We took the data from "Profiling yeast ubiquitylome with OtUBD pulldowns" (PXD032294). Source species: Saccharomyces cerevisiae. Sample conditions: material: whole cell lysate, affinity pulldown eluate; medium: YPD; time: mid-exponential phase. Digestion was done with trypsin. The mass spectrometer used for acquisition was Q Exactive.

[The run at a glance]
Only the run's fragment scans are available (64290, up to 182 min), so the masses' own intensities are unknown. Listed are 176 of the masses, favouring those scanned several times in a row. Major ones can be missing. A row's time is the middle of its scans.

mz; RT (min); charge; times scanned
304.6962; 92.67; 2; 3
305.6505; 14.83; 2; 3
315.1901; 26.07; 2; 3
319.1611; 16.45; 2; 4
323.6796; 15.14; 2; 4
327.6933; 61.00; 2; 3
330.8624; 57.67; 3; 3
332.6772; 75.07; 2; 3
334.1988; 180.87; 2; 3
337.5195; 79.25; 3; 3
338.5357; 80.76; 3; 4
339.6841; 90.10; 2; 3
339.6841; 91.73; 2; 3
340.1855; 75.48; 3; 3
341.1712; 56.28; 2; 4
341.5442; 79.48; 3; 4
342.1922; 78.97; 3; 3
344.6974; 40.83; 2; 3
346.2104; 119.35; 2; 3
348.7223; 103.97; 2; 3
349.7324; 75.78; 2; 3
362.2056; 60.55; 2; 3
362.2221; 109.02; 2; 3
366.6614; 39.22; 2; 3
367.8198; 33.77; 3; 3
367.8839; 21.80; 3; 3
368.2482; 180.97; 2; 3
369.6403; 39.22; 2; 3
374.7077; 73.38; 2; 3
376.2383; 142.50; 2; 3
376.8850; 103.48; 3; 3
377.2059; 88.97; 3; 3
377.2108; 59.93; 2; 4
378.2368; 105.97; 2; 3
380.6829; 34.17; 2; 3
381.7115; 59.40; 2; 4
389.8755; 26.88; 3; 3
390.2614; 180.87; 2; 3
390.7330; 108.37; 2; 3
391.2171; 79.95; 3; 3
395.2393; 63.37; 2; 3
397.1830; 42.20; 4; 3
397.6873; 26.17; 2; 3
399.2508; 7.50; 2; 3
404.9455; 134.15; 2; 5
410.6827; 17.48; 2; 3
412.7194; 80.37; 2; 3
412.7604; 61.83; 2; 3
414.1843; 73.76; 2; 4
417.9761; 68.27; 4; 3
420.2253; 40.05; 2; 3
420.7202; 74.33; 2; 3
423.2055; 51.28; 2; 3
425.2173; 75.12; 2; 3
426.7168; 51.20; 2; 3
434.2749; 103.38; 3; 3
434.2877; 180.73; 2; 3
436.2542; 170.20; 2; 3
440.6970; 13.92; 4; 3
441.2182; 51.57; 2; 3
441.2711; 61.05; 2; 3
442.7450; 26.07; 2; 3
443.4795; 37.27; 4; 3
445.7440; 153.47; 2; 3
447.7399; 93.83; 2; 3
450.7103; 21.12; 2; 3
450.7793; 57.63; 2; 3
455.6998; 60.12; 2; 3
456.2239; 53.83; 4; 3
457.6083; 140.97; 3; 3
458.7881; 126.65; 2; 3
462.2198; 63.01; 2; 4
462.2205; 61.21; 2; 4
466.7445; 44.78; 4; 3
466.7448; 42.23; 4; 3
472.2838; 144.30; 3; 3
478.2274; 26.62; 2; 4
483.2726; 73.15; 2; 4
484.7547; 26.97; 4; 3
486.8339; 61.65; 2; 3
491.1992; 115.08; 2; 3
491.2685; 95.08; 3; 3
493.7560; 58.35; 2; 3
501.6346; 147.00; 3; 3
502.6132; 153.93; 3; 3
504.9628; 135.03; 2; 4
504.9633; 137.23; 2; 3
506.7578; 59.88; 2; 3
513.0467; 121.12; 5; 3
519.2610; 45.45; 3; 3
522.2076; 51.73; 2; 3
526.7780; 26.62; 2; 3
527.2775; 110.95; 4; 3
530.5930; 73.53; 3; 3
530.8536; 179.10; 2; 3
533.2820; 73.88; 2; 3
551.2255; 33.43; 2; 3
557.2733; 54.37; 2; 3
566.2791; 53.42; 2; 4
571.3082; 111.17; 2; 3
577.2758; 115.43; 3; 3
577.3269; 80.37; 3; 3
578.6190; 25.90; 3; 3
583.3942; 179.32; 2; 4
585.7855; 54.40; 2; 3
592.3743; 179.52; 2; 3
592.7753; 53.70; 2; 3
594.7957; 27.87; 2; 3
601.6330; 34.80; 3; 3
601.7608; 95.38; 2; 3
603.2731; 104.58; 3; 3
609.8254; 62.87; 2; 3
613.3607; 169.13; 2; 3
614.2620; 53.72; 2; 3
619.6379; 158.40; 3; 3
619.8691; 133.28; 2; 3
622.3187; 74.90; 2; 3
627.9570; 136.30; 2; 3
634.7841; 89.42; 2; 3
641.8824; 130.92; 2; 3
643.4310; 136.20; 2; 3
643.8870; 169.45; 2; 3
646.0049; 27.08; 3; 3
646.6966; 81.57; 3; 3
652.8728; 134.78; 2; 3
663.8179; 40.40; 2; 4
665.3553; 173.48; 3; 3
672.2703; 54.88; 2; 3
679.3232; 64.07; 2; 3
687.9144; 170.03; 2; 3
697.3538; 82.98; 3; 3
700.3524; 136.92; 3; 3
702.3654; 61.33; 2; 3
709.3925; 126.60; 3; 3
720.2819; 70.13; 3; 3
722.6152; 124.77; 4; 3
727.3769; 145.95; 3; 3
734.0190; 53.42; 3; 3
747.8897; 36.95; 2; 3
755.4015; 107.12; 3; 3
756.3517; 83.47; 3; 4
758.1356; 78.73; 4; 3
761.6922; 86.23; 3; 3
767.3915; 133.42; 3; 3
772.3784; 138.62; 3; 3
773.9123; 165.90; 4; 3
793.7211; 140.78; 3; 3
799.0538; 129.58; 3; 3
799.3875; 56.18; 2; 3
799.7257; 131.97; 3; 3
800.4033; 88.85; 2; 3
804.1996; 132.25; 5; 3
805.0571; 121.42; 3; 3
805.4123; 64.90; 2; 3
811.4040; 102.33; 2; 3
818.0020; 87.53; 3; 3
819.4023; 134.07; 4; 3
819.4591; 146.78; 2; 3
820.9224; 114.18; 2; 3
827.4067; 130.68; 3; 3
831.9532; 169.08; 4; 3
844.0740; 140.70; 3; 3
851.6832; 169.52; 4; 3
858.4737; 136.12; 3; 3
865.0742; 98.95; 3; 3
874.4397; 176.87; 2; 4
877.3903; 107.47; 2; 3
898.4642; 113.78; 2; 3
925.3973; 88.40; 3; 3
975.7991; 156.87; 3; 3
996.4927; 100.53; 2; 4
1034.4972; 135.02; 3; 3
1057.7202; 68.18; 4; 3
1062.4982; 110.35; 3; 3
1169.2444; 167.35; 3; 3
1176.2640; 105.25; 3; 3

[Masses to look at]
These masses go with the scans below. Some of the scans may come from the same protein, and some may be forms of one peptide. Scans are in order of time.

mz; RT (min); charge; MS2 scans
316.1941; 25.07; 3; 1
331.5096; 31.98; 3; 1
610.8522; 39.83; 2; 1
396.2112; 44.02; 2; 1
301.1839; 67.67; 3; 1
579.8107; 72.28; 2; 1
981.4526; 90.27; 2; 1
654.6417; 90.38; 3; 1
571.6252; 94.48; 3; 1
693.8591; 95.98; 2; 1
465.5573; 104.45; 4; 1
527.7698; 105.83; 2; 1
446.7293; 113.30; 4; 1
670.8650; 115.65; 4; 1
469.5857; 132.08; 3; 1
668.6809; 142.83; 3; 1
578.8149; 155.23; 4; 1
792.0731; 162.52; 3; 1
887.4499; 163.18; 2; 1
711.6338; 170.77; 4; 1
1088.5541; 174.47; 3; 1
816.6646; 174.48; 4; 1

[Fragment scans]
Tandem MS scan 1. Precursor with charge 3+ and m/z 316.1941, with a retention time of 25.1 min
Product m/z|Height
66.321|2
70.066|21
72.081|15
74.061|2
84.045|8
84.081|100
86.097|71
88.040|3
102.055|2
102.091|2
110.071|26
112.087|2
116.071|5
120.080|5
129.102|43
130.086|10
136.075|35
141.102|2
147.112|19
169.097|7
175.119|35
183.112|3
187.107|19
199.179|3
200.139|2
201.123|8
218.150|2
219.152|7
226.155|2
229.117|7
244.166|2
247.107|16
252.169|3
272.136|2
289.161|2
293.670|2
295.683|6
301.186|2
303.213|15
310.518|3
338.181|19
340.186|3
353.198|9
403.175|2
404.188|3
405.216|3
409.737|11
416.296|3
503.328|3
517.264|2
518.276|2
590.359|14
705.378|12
Ion assignments:
m/z 175.119: y1 +R
m/z 303.213: y2 +K
m/z 416.296: y3 +I
m/z 503.328: y4 +S
m/z 252.169: y4^2+
m/z 590.359: y5 +S
m/z 295.683: y5^2+
m/z 353.198: y6^2+ +D
m/z 409.737: y7^2+ +L
m/z 200.139: y3-NH3^2+
m/z 340.186: b3-NH3
m/z 310.518: prec-NH3^3+
m/z 84.081: imm(K-NH3)
m/z 86.097: imm(L/I)
m/z 88.040: imm(D)
m/z 112.087: imm(R-NH3)
Possible identities: {"KLDSSIKR": 0.99}
Protein: Nonsense-mediated mRNA decay protein 2 (NMD2, P38798)

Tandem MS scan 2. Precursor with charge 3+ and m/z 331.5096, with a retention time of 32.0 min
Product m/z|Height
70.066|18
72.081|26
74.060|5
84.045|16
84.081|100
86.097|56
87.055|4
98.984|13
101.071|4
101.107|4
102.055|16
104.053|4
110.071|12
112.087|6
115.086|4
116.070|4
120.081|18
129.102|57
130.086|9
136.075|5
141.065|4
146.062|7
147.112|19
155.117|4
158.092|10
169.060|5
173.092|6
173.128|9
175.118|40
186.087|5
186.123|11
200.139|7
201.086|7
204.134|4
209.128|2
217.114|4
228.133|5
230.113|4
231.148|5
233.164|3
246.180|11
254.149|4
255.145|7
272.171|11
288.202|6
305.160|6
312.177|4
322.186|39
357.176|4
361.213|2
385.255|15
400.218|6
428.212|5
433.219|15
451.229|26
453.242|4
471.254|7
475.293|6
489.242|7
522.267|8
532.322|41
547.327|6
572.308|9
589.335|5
Ion assignments:
m/z 175.118: y1 +R
m/z 322.186: y2 +F
m/z 451.229: y3 +E
m/z 522.267: y4 +A
m/z 200.139: b2 +AK
m/z 400.218: b4 +AE
m/z 471.254: b5 +A
m/z 158.092: y1-NH3
m/z 305.160: y2-NH3
m/z 433.219: y3-H2O
m/z 217.114: y3-H2O^2+
m/z 254.149: b3-NH3
m/z 453.242: b5-H2O
m/z 84.045: imm(E-H2O)
m/z 84.081: imm(K-NH3)
m/z 101.107: imm(K)
m/z 102.055: imm(E)
m/z 112.087: imm(R-NH3)
m/z 120.081: imm(F)
Possible identities: {"AKAEAAEFR": 0.98}
Protein: Proteasome subunit alpha type-1 (SCL1, P21243)

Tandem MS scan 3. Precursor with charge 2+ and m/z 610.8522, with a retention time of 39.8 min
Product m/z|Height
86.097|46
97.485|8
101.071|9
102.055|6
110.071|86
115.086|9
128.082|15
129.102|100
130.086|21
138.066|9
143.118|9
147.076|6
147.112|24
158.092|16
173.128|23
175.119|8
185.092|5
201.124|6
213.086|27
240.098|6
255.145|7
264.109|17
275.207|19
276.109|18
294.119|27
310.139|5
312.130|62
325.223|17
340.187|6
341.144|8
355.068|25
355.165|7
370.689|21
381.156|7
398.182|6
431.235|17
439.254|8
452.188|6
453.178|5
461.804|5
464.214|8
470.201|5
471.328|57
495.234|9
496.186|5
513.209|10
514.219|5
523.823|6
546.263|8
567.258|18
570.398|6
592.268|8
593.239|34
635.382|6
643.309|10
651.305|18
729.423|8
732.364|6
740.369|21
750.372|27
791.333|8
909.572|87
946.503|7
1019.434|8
Ion assignments:
m/z 147.112: y1 +K
m/z 275.207: y2 +K
m/z 471.328: y4 +PV
m/z 570.398: y5 +V
m/z 909.572: y8 +PIE
m/z 523.823: y9^2+ +H
m/z 312.130: b3 +SSH
m/z 651.305: b6 +PIE
m/z 750.372: b7 +V
m/z 946.503: b9 +PV
m/z 129.102: y1-H2O
m/z 130.086: y1-NH3
m/z 294.119: b3-H2O
m/z 732.364: b7-H2O
m/z 147.076: a2
m/z 325.223: PVK internal
m/z 340.187: PIE internal
m/z 439.254: PIEV internal
m/z 86.097: imm(L/I)
m/z 102.055: imm(E)
m/z 110.071: imm(H)
Possible identities: {"SSHPIEVPVKK": 0.99}
Protein: Aminopeptidase 2, mitochondrial (APE2, P32454)

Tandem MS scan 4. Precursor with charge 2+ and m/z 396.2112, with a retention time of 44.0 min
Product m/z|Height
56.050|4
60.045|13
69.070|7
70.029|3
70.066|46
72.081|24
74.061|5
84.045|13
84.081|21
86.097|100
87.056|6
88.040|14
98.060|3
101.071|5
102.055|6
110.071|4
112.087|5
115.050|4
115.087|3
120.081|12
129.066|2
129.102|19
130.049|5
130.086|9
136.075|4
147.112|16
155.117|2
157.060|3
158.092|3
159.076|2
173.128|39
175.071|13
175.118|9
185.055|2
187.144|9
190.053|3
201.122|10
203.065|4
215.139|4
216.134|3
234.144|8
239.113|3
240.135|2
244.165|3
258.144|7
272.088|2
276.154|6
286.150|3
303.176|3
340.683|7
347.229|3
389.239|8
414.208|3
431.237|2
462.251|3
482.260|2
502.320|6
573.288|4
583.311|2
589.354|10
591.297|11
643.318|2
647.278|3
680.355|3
Ion assignments:
m/z 147.112: y1 +K
m/z 234.144: y2 +S
m/z 347.229: y3 +I
m/z 462.251: y4 +D
m/z 591.297: y5 +E
m/z 201.122: b2 +SL
m/z 129.102: y1-H2O
m/z 130.086: y1-NH3
m/z 216.134: y2-H2O
m/z 573.288: y5-H2O
m/z 60.045: a1
m/z 173.128: a2
m/z 84.045: imm(E-H2O)
m/z 84.081: imm(K-NH3)
m/z 86.097: imm(L/I)
m/z 88.040: imm(D)
m/z 102.055: imm(E)
Possible identities: {"SLEDISK": 0.90, "DSSLLEK": 0.05}
Protein: Conserved oligomeric Golgi complex subunit 6 (COG6, P53959)

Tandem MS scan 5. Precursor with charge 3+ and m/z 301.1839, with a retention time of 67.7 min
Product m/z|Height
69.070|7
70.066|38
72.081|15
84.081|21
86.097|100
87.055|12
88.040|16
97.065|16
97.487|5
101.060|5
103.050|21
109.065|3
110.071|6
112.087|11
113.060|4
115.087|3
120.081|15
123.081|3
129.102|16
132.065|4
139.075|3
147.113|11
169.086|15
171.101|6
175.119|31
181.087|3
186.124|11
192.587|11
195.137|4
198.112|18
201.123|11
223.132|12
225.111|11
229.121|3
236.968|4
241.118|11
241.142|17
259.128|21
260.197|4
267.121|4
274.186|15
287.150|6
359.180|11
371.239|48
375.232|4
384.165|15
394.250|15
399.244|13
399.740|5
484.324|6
Ion assignments:
m/z 175.119: y1 +R
m/z 274.186: y2 +V
m/z 371.239: y3 +P
m/z 186.124: y3^2+
m/z 484.324: y4 +I
m/z 394.250: y6^2+ +FR
m/z 87.055: a1
m/z 70.066: imm(P)
m/z 72.081: imm(V)
m/z 86.097: imm(L/I)
m/z 112.087: imm(R-NH3)
m/z 120.081: imm(F)
Possible identities: {"NFRIPVR": 0.98}
Protein: Aminopeptidase 2, mitochondrial (APE2, P32454) (or a close relative)

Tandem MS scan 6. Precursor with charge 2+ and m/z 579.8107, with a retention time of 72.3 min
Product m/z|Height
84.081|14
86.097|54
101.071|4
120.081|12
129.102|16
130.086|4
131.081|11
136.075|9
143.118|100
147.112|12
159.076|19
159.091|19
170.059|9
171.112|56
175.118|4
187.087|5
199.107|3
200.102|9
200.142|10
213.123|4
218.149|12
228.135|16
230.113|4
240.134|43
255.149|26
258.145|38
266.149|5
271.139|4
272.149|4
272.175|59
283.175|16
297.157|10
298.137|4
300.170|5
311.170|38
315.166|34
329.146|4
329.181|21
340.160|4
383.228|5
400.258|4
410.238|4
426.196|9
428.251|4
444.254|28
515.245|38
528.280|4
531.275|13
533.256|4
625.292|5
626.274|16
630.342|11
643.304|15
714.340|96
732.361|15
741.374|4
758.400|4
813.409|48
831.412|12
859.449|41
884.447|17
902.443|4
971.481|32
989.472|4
Ion assignments:
m/z 147.112: y1 +K
m/z 218.149: y2 +A
m/z 531.275: y5 +SPE
m/z 630.342: y6 +V
m/z 758.400: y7 +Q
m/z 859.449: y8 +T
m/z 300.170: b2 +WI
m/z 129.102: y1-H2O
m/z 130.086: y1-NH3
m/z 329.181: y3-H2O
m/z 741.374: y7-NH3
m/z 272.175: a2
m/z 297.157: QVS-H2O internal
m/z 298.137: PEA internal
m/z 315.166: QVS internal
m/z 84.081: imm(K-NH3)
m/z 86.097: imm(L/I)
m/z 101.071: imm(Q)
m/z 159.091: imm(W)
Possible identities: {"WITQVSPEAK": 0.99}
Protein: Importin subunit beta-1 (KAP95, Q06142)

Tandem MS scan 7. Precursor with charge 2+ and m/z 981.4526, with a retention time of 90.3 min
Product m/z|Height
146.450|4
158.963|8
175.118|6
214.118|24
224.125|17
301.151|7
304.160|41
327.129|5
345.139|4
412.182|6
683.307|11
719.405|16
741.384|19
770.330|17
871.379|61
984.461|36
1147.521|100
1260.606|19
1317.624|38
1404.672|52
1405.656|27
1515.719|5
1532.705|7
Ion assignments:
m/z 175.118: y1 +R
m/z 304.160: y2 +E
m/z 683.307: y5 +YTD
m/z 770.330: y6 +S
m/z 871.379: y7 +T
m/z 984.461: y8 +I
m/z 1147.521: y9 +Y
m/z 1260.606: y10 +I
m/z 1317.624: y11 +G
m/z 1404.672: y12 +S
m/z 1532.705: y13 +Q
m/z 214.118: b2 +VN
m/z 301.151: b3 +S
m/z 412.182: b4-H2O
m/z 327.129: SEQ-H2O internal
m/z 345.139: SEQ internal
Possible identities: {"VNSEQSGIYITSYTDER": 0.90}
Protein: Aminopeptidase 2, mitochondrial (APE2, P32454)

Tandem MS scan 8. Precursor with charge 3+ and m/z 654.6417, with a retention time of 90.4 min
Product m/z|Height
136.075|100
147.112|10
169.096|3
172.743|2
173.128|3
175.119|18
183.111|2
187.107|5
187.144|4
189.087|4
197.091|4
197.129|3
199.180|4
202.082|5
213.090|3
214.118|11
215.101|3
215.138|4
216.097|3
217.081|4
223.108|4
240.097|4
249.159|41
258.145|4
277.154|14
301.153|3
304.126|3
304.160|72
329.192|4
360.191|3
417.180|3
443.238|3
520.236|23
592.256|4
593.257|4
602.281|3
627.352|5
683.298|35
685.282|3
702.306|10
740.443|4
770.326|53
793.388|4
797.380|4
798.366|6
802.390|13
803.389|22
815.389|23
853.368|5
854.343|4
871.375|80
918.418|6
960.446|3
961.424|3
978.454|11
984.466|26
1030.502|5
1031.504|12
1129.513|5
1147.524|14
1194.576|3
The same neutral mass as scan 7, in a different charge state and at about the same time. Recurring here: that scan's b3, y1, y2, y5, y6, y7, y8 and y9.
Ion assignments:
m/z 175.119: y1 +R
m/z 304.160: y2 +E
m/z 520.236: y4 +TD
m/z 683.298: y5 +Y
m/z 770.326: y6 +S
m/z 871.375: y7 +T
m/z 984.466: y8 +I
m/z 1147.524: y9 +Y
m/z 214.118: b2 +VN
m/z 301.153: b3 +S
m/z 702.306: b7
m/z 815.389: b8 +I
m/z 978.454: b9 +Y
m/z 853.368: y7-H2O
m/z 854.343: y7-NH3
m/z 1129.513: y9-H2O
m/z 197.091: b2-NH3
m/z 685.282: b7-NH3
m/z 797.380: b8-H2O
m/z 798.366: b8-NH3
m/z 960.446: b9-H2O
m/z 961.424: b9-NH3
m/z 187.144: IT-CO internal
m/z 189.087: TS internal
m/z 197.129: IT-H2O internal
m/z 202.082: NS internal
m/z 215.138: IT internal
m/z 216.097: QS internal
m/z 217.081: SE internal
m/z 249.159: IY-CO internal
m/z 258.145: SGI internal
m/z 277.154: IY internal
m/z 136.075: imm(Y)
Possible identities: {"VNSEQSGIYITSYTDER": 0.99}
Protein: Aminopeptidase 2, mitochondrial (APE2, P32454)

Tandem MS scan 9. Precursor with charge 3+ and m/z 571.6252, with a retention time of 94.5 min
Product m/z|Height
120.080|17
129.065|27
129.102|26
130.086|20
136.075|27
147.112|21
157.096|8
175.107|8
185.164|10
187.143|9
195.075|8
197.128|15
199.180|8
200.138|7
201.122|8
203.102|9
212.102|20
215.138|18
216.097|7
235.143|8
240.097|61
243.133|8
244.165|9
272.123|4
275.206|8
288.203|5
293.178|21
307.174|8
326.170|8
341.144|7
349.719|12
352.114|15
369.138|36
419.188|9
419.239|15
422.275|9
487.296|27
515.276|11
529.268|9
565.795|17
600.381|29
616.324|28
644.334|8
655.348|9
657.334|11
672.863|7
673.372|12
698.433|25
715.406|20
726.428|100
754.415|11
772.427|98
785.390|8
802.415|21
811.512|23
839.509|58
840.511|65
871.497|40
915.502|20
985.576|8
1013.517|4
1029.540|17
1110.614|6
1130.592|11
Ion assignments:
m/z 147.112: y1 +K
m/z 275.206: y2 +K
m/z 422.275: y3 +F
m/z 673.372: y5 +NH
m/z 802.415: y6 +E
m/z 915.502: y7 +L
m/z 1029.540: y8 +N
m/z 515.276: y8^2+
m/z 1130.592: y9 +T
m/z 565.795: y9^2+
m/z 616.324: y10^2+ +T
m/z 672.863: y11^2+ +I
m/z 240.097: b2 +[-17.0265]-QQ
m/z 369.138: b3 +E
m/z 129.102: y1-H2O
m/z 130.086: y1-NH3
m/z 785.390: y6-NH3
m/z 352.114: b3-NH3
m/z 212.102: a2
m/z 341.144: a3
m/z 120.080: imm(F)
Possible identities: {"[-17.0265]-QQEITTNLENHFKK": 0.99}
Protein: Proteasome subunit alpha type-1 (SCL1, P21243)

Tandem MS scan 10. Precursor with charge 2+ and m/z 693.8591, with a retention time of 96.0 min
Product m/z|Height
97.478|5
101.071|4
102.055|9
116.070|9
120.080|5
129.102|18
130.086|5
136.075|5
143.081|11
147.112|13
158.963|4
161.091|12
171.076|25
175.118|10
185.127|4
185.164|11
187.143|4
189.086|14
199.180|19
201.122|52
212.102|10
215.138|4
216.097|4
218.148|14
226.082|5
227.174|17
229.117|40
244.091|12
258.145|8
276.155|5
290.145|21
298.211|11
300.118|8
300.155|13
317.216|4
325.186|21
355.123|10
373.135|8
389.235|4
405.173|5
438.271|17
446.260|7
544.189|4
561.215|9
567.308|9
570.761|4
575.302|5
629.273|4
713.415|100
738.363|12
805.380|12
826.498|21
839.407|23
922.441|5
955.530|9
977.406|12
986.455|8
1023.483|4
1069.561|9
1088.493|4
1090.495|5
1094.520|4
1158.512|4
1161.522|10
Ion assignments:
m/z 147.112: y1 +K
m/z 276.155: y2 +E
m/z 389.235: y3 +I
m/z 713.415: y6 +PNL
m/z 826.498: y7 +I
m/z 955.530: y8 +E
m/z 189.086: b2 +ST
m/z 561.215: b5 +ENE
m/z 129.102: y1-H2O
m/z 130.086: y1-NH3
m/z 258.145: y2-H2O
m/z 171.076: b2-H2O
m/z 300.118: b3-H2O
m/z 544.189: b5-NH3
m/z 1094.520: b10-NH3
m/z 161.091: a2
m/z 325.186: IPN internal
m/z 355.123: ENE-H2O internal
m/z 373.135: ENE internal
m/z 438.271: IPNL internal
m/z 567.308: PNLIE internal
m/z 102.055: imm(E)
Possible identities: {"STENEIPNLIEK": 0.99}
Protein: Pre-mRNA-splicing helicase BRR2 (BRR2, P32639)
Another precursor seems to contribute: DLATM[+15.9949]TYEEVAK/2 at m/z 693.83, with y2 218.148, b2 229.117, b3 300.155, y3 317.216, y4 446.260, y5 575.302, y6 738.363, y7 839.407

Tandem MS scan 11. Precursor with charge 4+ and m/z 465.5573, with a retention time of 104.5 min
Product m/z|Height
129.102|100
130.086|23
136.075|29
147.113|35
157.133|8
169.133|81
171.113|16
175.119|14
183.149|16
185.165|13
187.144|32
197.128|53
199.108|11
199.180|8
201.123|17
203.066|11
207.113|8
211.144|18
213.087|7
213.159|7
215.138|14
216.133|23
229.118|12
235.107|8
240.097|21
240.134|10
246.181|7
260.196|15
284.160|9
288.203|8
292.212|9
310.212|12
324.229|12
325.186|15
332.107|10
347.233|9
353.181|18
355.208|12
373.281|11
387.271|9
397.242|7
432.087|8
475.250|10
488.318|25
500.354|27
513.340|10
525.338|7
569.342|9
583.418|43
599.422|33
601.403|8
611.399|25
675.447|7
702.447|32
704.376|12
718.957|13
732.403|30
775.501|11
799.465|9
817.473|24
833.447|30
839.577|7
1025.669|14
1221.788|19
Ion assignments:
m/z 147.113: y1 +K
m/z 260.196: y2 +L
m/z 373.281: y3 +L
m/z 187.144: y3^2+
m/z 583.418: y5 +PL
m/z 292.212: y5^2+
m/z 839.577: y7 +QK
m/z 1025.669: y9 +SV
m/z 513.340: y9^2+
m/z 1221.788: y11 +PV
m/z 611.399: y11^2+
m/z 675.447: y12^2+ +K
m/z 718.957: y13^2+ +S
m/z 775.501: y14^2+ +I
m/z 211.144: b2 +IP
m/z 310.212: b3 +V
m/z 129.102: y1-H2O
m/z 130.086: y1-NH3
m/z 183.149: a2
m/z 284.160: PVS internal
m/z 324.229: PLL internal
m/z 397.242: PVIS internal
m/z 525.338: PVISK internal
Possible identities: {"IPVISKPVSVQKPLLLK": 0.99}
Protein: Nonsense-mediated mRNA decay protein 2 (NMD2, P38798)
Another precursor seems to contribute: IDTISLLR/2 at m/z 465.78, with y1 175.119, b2 229.118, y2 288.203, y4 488.318, y5 601.403, y6 702.447, y7 817.473

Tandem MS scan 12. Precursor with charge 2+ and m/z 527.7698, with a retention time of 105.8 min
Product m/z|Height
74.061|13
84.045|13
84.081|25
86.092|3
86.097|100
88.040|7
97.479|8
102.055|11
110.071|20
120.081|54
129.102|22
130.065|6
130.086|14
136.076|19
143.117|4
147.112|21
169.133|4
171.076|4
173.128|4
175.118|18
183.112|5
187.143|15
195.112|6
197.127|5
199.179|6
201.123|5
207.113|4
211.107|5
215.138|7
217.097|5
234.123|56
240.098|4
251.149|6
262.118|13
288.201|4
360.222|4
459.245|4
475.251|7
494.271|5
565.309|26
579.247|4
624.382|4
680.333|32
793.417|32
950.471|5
Ion assignments:
m/z 175.118: y1 +R
m/z 494.271: y4 +TFA
m/z 565.309: y5 +A
m/z 680.333: y6 +D
m/z 793.417: y7 +I
m/z 262.118: b2 +NF
m/z 234.123: a2
m/z 74.061: imm(T)
m/z 86.097: imm(L/I)
m/z 88.040: imm(D)
m/z 120.081: imm(F)
Possible identities: {"NFIDATFAR": 0.99}
Protein: Nonsense-mediated mRNA decay protein 2 (NMD2, P38798)

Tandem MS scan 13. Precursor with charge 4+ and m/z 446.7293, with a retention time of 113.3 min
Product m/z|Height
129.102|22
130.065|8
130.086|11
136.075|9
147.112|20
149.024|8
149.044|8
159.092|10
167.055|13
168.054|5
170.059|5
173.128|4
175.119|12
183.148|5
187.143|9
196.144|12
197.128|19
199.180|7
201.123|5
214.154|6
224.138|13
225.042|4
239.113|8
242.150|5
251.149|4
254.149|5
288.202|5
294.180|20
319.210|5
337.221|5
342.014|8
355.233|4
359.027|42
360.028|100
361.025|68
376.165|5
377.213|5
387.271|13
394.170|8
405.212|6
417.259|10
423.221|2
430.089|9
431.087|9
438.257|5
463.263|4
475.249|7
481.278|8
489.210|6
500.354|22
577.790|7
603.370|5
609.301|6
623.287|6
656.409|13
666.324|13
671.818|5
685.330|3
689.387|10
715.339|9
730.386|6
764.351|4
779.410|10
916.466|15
Ion assignments:
m/z 147.112: y1 +K
m/z 294.180: y2 +F
m/z 423.221: y3 +E
m/z 609.301: y4 +W
m/z 666.324: y5 +G
m/z 779.410: y6 +L
m/z 916.466: y7 +H
m/z 577.790: y9^2+ +TH
m/z 671.818: y11^2+ +GM
m/z 715.339: y12^2+ +S
m/z 242.150: b2 +QL
m/z 355.233: b3 +I
m/z 129.102: y1-H2O
m/z 130.086: y1-NH3
m/z 405.212: y3-H2O
m/z 224.138: b2-H2O
m/z 337.221: b3-H2O
m/z 481.278: b5-H2O
m/z 214.154: a2
m/z 159.092: imm(W)
Possible identities: {"QLISGMTHHLGWEFK": 0.99}
Protein: Aminopeptidase 2, mitochondrial (APE2, P32454)

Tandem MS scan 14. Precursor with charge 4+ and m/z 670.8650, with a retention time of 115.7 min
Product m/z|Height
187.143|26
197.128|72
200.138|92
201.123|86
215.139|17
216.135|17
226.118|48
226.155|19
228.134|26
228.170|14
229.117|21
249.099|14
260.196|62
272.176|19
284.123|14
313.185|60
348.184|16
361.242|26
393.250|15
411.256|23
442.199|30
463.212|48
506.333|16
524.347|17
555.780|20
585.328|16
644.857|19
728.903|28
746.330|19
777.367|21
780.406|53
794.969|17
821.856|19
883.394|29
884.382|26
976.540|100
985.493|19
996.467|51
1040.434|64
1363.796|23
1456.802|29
Ion assignments:
m/z 260.196: y2 +LK
m/z 780.406: y6
m/z 976.540: y8 +PV
m/z 644.857: y11^2+ +PSK
m/z 1456.802: y13 +PA
m/z 728.903: y13^2+
m/z 228.170: b2 +VK
m/z 555.780: b9^2+
m/z 313.185: PSK internal
m/z 746.330: PQYDEI internal
Possible identities: {"VKPQYDEIHIPAPSKPVIDYELK picked at isotope +1": 0.90}
Protein: Pre-mRNA-splicing helicase BRR2 (BRR2, P32639)

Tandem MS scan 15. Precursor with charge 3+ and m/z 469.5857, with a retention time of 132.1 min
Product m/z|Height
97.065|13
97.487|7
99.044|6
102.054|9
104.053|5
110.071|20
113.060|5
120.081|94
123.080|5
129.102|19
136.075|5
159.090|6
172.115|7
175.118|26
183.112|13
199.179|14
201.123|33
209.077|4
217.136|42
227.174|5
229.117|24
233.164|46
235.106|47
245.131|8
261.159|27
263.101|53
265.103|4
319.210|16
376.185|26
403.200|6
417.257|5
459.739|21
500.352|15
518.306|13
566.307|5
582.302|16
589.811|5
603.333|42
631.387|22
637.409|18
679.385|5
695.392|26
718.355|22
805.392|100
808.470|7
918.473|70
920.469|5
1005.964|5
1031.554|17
Ion assignments:
m/z 175.118: y1 +R
m/z 417.257: y3 +NK
m/z 603.333: y4 +W
m/z 718.355: y5 +D
m/z 805.392: y6 +S
m/z 403.200: y6^2+
m/z 918.473: y7 +L
m/z 459.739: y7^2+
m/z 1031.554: y8 +L
m/z 589.811: y9^2+ +F
m/z 229.117: b2 +ID
m/z 376.185: b3 +F
m/z 201.123: a2
m/z 199.179: LL-CO internal
m/z 227.174: LL internal
m/z 233.164: FL-CO internal
m/z 235.106: DF-CO internal
m/z 261.159: FL internal
m/z 263.101: DF internal
m/z 120.081: imm(F)
m/z 159.090: imm(W)
Possible identities: {"IDFLLSDWNKR": 0.99}
Protein: Pre-mRNA-splicing helicase BRR2 (BRR2, P32639)

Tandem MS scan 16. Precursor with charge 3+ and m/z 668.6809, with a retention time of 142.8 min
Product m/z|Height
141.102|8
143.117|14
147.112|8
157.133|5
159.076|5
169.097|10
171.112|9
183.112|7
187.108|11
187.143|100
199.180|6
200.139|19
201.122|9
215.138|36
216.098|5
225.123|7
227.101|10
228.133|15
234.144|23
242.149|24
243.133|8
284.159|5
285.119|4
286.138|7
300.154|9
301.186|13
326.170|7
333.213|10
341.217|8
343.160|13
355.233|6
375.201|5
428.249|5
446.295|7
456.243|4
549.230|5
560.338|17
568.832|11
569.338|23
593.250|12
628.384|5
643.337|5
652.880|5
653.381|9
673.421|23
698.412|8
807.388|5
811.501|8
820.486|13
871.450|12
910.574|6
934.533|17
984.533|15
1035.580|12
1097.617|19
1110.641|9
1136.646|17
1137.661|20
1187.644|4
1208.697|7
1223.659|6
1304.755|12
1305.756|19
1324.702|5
Ion assignments:
m/z 147.112: y1 +K
m/z 234.144: y2 +S
m/z 333.213: y3 +V
m/z 446.295: y4 +L
m/z 560.338: y5 +N
m/z 673.421: y6 +L
m/z 820.486: y7 +F
m/z 934.533: y8 +N
m/z 1035.580: y9 +T
m/z 1223.659: y11 +ST
m/z 1324.702: y12 +T
m/z 215.138: b2 +TL
m/z 284.159: b3-H2O
m/z 187.143: a2
m/z 216.098: ASG internal
m/z 341.217: LNL internal
m/z 375.201: NFL internal
Possible identities: {"TLSASGYTSTTNFLNLVSK": 0.99}
Protein: Aminopeptidase 2, mitochondrial (APE2, P32454)

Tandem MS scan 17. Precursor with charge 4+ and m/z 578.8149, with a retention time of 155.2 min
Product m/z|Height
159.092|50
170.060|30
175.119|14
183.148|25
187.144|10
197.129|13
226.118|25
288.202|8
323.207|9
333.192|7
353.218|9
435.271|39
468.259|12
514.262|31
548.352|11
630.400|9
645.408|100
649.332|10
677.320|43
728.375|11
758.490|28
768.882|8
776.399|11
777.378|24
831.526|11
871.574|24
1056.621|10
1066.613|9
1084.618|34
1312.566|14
Ion assignments:
m/z 175.119: y1 +R
m/z 288.202: y2 +I
m/z 435.271: y3 +F
m/z 548.352: y4 +I
m/z 645.408: y5 +P
m/z 323.207: y5^2+
m/z 758.490: y6 +L
m/z 871.574: y7 +L
m/z 514.262: b4
m/z 677.320: b5 +Y
m/z 776.399: b6 +V
m/z 1312.566: b10
m/z 777.378: b12^2+ +KL
m/z 649.332: a5
Possible identities: {"LRDEYVEEYDKLLPIFIR picked at isotope +1": 0.99}
Protein: Nonsense-mediated mRNA decay protein 2 (NMD2, P38798)

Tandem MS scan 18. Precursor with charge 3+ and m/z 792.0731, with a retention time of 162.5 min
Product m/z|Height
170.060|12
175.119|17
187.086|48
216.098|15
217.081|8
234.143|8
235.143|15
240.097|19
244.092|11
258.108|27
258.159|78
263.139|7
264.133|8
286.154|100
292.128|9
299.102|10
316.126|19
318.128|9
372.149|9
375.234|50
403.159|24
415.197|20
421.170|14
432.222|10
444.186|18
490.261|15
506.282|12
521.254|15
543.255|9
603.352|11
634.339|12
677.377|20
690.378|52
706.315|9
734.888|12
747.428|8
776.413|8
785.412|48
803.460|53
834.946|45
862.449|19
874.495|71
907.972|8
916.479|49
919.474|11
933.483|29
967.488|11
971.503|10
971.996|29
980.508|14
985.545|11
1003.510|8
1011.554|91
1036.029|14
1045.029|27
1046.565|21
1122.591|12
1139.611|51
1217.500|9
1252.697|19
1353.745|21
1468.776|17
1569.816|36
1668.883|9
Ion assignments:
m/z 175.119: y1 +R
m/z 375.234: y3 +SL
m/z 490.261: y4 +D
m/z 690.378: y6 +SL
m/z 803.460: y7 +L
m/z 874.495: y8 +A
m/z 1011.554: y9 +H
m/z 506.282: y9^2+
m/z 1139.611: y10 +Q
m/z 1252.697: y11 +L
m/z 1353.745: y12 +T
m/z 677.377: y12^2+
m/z 1468.776: y13 +D
m/z 734.888: y13^2+
m/z 1569.816: y14 +T
m/z 785.412: y14^2+
m/z 1668.883: y15 +V
m/z 834.946: y15^2+
m/z 916.479: y16^2+ +Y
m/z 980.508: y17^2+ +Q
m/z 1045.029: y18^2+ +E
m/z 286.154: b2 +VW
m/z 415.197: b3 +E
m/z 543.255: b4 +Q
m/z 706.315: b5 +Y
m/z 1122.591: y10-NH3
m/z 776.413: y14-H2O^2+
m/z 907.972: y16-NH3^2+
m/z 971.503: y17-H2O^2+
m/z 971.996: y17-NH3^2+
m/z 1036.029: y18-H2O^2+
m/z 258.159: a2
m/z 217.081: TD internal
m/z 235.143: YV-CO internal
m/z 240.097: EQ-H2O internal
m/z 258.108: EQ internal
m/z 263.139: YV internal
m/z 264.133: QY-CO internal
m/z 292.128: QY internal
m/z 316.126: WE internal
m/z 318.128: TDT internal
m/z 403.159: EQY-H2O internal
m/z 421.170: EQY internal
m/z 444.186: WEQ internal
Possible identities: {"VWEQYVTDTLQHALSLDSLR": 0.99}
Protein: Aminopeptidase 2, mitochondrial (APE2, P32454)

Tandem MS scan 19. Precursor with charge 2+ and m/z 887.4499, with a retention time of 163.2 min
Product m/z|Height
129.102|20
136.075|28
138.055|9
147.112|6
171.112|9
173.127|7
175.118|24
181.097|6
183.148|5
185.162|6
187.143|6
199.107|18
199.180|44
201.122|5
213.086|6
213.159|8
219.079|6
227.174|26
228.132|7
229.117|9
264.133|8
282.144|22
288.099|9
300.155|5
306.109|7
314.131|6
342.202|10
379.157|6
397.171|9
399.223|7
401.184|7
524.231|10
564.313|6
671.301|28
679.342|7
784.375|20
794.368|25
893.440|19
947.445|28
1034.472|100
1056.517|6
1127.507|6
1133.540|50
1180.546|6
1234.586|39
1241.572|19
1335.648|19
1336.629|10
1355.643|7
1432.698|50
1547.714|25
Ion assignments:
m/z 175.118: y1 +R
m/z 524.231: y4 +C[+45.9877]IS
m/z 671.301: y5 +F
m/z 784.375: y6 +I
m/z 947.445: y7 +Y
m/z 1034.472: y8 +S
m/z 1133.540: y9 +V
m/z 1234.586: y10 +T
m/z 1335.648: y11 +T
m/z 1432.698: y12 +P
m/z 1547.714: y13 +D
m/z 227.174: b2 +LL
m/z 342.202: b3 +D
m/z 199.180: a2
m/z 171.112: PT-CO internal
m/z 173.127: TV-CO internal
m/z 181.097: PT-H2O internal
m/z 199.107: PT internal
m/z 201.122: TV internal
m/z 213.086: DP internal
m/z 229.117: LD internal
m/z 282.144: PTT-H2O internal
m/z 300.155: PTT internal
m/z 314.131: DPT internal
m/z 399.223: PTTV internal
m/z 136.075: imm(Y)
Possible identities: {"LLDPTTVSYIFC[+45.9877]ISR": 0.99}
Protein: Proteasome subunit alpha type-1 (SCL1, P21243)

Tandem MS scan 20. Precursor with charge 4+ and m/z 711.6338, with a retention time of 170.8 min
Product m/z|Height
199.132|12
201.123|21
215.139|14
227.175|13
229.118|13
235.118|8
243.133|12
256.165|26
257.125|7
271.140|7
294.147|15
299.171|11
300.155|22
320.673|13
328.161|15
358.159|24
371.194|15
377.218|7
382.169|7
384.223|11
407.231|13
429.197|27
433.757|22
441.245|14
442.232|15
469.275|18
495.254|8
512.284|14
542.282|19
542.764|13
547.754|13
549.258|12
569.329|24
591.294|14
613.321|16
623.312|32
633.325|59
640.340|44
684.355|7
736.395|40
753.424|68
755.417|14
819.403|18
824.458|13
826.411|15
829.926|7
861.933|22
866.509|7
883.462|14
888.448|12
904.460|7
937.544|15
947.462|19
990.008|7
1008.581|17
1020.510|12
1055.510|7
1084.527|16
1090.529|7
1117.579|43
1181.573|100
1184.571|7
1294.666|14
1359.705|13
Ion assignments:
m/z 294.147: y2 +M[+15.9949]K
m/z 407.231: y3 +L
m/z 633.325: y5 +PE
m/z 819.403: y6 +W
m/z 947.462: y8 +GA
m/z 1084.527: y9 +H
m/z 542.764: y9^2+
m/z 1181.573: y10 +P
m/z 591.294: y10^2+
m/z 1294.666: y11 +L
m/z 826.411: y14^2+ +DIE
m/z 861.933: y15^2+ +A
m/z 299.171: b3 +IAN
m/z 441.245: b5 +AA
m/z 512.284: b6 +A
m/z 640.340: b7 +Q
m/z 753.424: b8 +L
m/z 866.509: b9 +I
m/z 937.544: b10 +A
m/z 1008.581: b11 +A
m/z 569.329: y5-CH4SO
m/z 883.462: y8-CH4SO
m/z 1117.579: y10-CH4SO
m/z 1359.705: y12-CH4SO
m/z 829.926: y15-CH4SO^2+
m/z 495.254: b6-NH3
m/z 623.312: b7-NH3
m/z 736.395: b8-NH3
m/z 201.123: DI-CO internal
m/z 215.139: IE-CO internal
m/z 227.175: LI internal
m/z 229.118: DI internal
m/z 235.118: PH internal
m/z 243.133: IE internal
m/z 256.165: IAA internal
m/z 257.125: ANA internal
m/z 271.140: AAQ internal
m/z 300.155: IAD internal
m/z 328.161: ANAA internal
m/z 358.159: DIE internal
m/z 371.194: AIAD internal
m/z 384.223: AAQL internal
m/z 429.197: ADIE internal
m/z 549.258: PHGAW internal
Possible identities: {"IANAAAQLIAAIADIELPHGAWPELM[+15.9949]K": 0.99}
Protein: Importin subunit beta-1 (KAP95, Q06142)

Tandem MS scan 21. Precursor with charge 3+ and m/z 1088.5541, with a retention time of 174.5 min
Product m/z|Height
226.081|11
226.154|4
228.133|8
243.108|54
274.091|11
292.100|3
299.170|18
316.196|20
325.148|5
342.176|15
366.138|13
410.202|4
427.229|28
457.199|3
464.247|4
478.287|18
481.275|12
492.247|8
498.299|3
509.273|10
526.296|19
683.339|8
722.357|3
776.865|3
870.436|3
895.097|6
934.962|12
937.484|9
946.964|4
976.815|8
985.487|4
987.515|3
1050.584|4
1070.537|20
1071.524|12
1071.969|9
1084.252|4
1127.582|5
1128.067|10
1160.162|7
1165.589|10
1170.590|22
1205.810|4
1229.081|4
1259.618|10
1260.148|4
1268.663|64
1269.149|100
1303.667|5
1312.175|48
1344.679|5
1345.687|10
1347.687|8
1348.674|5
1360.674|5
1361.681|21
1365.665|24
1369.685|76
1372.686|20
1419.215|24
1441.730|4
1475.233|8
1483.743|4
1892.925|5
Ion assignments:
m/z 478.287: y3 +FRR
m/z 722.357: y5 +ED
m/z 1365.665: y11
m/z 683.339: y11^2+
m/z 934.962: y16^2+
m/z 1070.537: y19^2+ +TAV
m/z 1170.590: y21^2+ +SI
m/z 1268.663: y23^2+ +PV
m/z 1312.175: y24^2+ +S
m/z 1369.685: y25^2+ +D
m/z 1419.215: y26^2+ +V
m/z 299.170: b3 +ALN
m/z 427.229: b4 +Q
m/z 526.296: b5 +V
m/z 1260.148: y23-NH3^2+
m/z 1303.667: y24-NH3^2+
m/z 1360.674: y25-H2O^2+
m/z 410.202: b4-NH3
m/z 509.273: b5-NH3
m/z 498.299: a5
m/z 228.133: LN internal
m/z 243.108: NQ internal
m/z 342.176: NQV internal
m/z 457.199: NQVD internal
Possible identities: {"ALNQVDSPVSITAVGFIADISNSLEEDFRR": 0.90}
Protein: Importin subunit beta-1 (KAP95, Q06142)

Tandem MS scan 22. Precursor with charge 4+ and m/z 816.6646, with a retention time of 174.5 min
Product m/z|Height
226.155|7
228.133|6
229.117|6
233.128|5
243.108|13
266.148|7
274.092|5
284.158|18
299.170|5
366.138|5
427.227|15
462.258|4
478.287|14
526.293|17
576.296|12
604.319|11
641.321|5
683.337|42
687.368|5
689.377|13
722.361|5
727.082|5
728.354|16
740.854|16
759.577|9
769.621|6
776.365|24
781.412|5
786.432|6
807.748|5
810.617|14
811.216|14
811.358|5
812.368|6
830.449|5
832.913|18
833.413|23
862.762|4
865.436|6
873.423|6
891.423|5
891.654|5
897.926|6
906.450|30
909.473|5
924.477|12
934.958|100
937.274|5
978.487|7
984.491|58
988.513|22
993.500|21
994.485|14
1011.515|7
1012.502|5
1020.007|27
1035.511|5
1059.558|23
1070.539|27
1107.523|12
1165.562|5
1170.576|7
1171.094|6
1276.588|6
Same neutral mass as scan 21, in a different charge state and at about the same time. The peaks in common include that scan's b4, b5, y3, y5, y11^2+, y16^2+, y19^2+ and y21^2+.
Ion assignments:
m/z 478.287: y3 +FRR
m/z 722.361: y5 +ED
m/z 1165.562: y9
m/z 683.337: y11^2+ +IS
m/z 740.854: y12^2+ +D
m/z 776.365: y13^2+ +A
m/z 832.913: y14^2+ +I
m/z 906.450: y15^2+ +F
m/z 934.958: y16^2+ +G
m/z 984.491: y17^2+ +V
m/z 1020.007: y18^2+ +A
m/z 1070.539: y19^2+ +T
m/z 1170.576: y21^2+ +SI
m/z 299.170: b3 +ALN
m/z 427.227: b4 +Q
m/z 526.293: b5 +V
m/z 641.321: b6 +D
m/z 728.354: b7 +S
m/z 924.477: b9 +PV
m/z 1011.515: b10 +S
m/z 576.296: y4-NH3
m/z 897.926: y15-NH3^2+
m/z 993.500: b10-H2O
m/z 994.485: b10-NH3
m/z 228.133: LN internal
m/z 229.117: DI internal
m/z 243.108: NQ internal
m/z 266.148: SPV-H2O internal
m/z 284.158: SPV internal
m/z 833.413: y14^2+ M+1
Possible identities: {"ALNQVDSPVSITAVGFIADISNSLEEDFRR": 0.90}
Protein: Importin subunit beta-1 (KAP95, Q06142)

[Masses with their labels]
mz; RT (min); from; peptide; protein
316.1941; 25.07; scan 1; KLDSSIKR; NMD2
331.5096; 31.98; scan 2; AKAEAAEFR; SCL1
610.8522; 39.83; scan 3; SSHPIEVPVKK; APE2
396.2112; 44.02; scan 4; SLEDISK; COG6
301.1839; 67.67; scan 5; NFRIPVR; APE2 (or a close relative)
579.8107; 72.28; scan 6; WITQVSPEAK; KAP95
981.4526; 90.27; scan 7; VNSEQSGIYITSYTDER; APE2
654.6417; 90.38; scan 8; VNSEQSGIYITSYTDER; APE2
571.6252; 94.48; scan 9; [-17.0265]-QQEITTNLENHFKK; SCL1
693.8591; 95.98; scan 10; STENEIPNLIEK; BRR2
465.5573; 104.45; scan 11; IPVISKPVSVQKPLLLK; NMD2
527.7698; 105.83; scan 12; NFIDATFAR; NMD2
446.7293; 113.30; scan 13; QLISGMTHHLGWEFK; APE2
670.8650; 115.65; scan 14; VKPQYDEIHIPAPSKPVIDYELK picked at isotope +1; BRR2
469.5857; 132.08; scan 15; IDFLLSDWNKR; BRR2
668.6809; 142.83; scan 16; TLSASGYTSTTNFLNLVSK; APE2
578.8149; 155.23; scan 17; LRDEYVEEYDKLLPIFIR picked at isotope +1; NMD2
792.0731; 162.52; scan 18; VWEQYVTDTLQHALSLDSLR; APE2
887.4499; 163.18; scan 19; LLDPTTVSYIFC[+45.9877]ISR; SCL1
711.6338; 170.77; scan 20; IANAAAQLIAAIADIELPHGAWPELM[+15.9949]K; KAP95
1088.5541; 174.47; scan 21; ALNQVDSPVSITAVGFIADISNSLEEDFRR; KAP95
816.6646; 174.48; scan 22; ALNQVDSPVSITAVGFIADISNSLEEDFRR; KAP95

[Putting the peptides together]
- Scans 1, 11, 12 and 17: 4 peptides of Nonsense-mediated mRNA decay protein 2 (NMD2, P38798). These scans cover residues 29-36, 241-249, 274-291 and 999-1015 of its 1089 residues.
- Scans 2, 9 and 19: 3 peptides of Proteasome subunit alpha type-1 (SCL1, P21243). These scans cover residues 63-77, 97-105 and 175-188 of its 252 residues.
- Scans 3, 5, 7, 8, 13, 16 and 18: 6 peptides of Aminopeptidase 2, mitochondrial (APE2, P32454). These scans cover residues 305-311, 439-469, 617-633, 658-676 and 717-731 of its 952 residues. 1 of the peptides could also come from a close relative.
- Scans 6, 20, 21 and 22: 3 peptides of Importin subunit beta-1 (KAP95, Q06142). These scans cover residues 84-93, 111-137 and 647-676 of its 861 residues.
- Scans 10, 14 and 15: 3 peptides of Pre-mRNA-splicing helicase BRR2 (BRR2, P32639). These scans cover residues 365-376, 456-478 and 1405-1415 of its 2163 residues.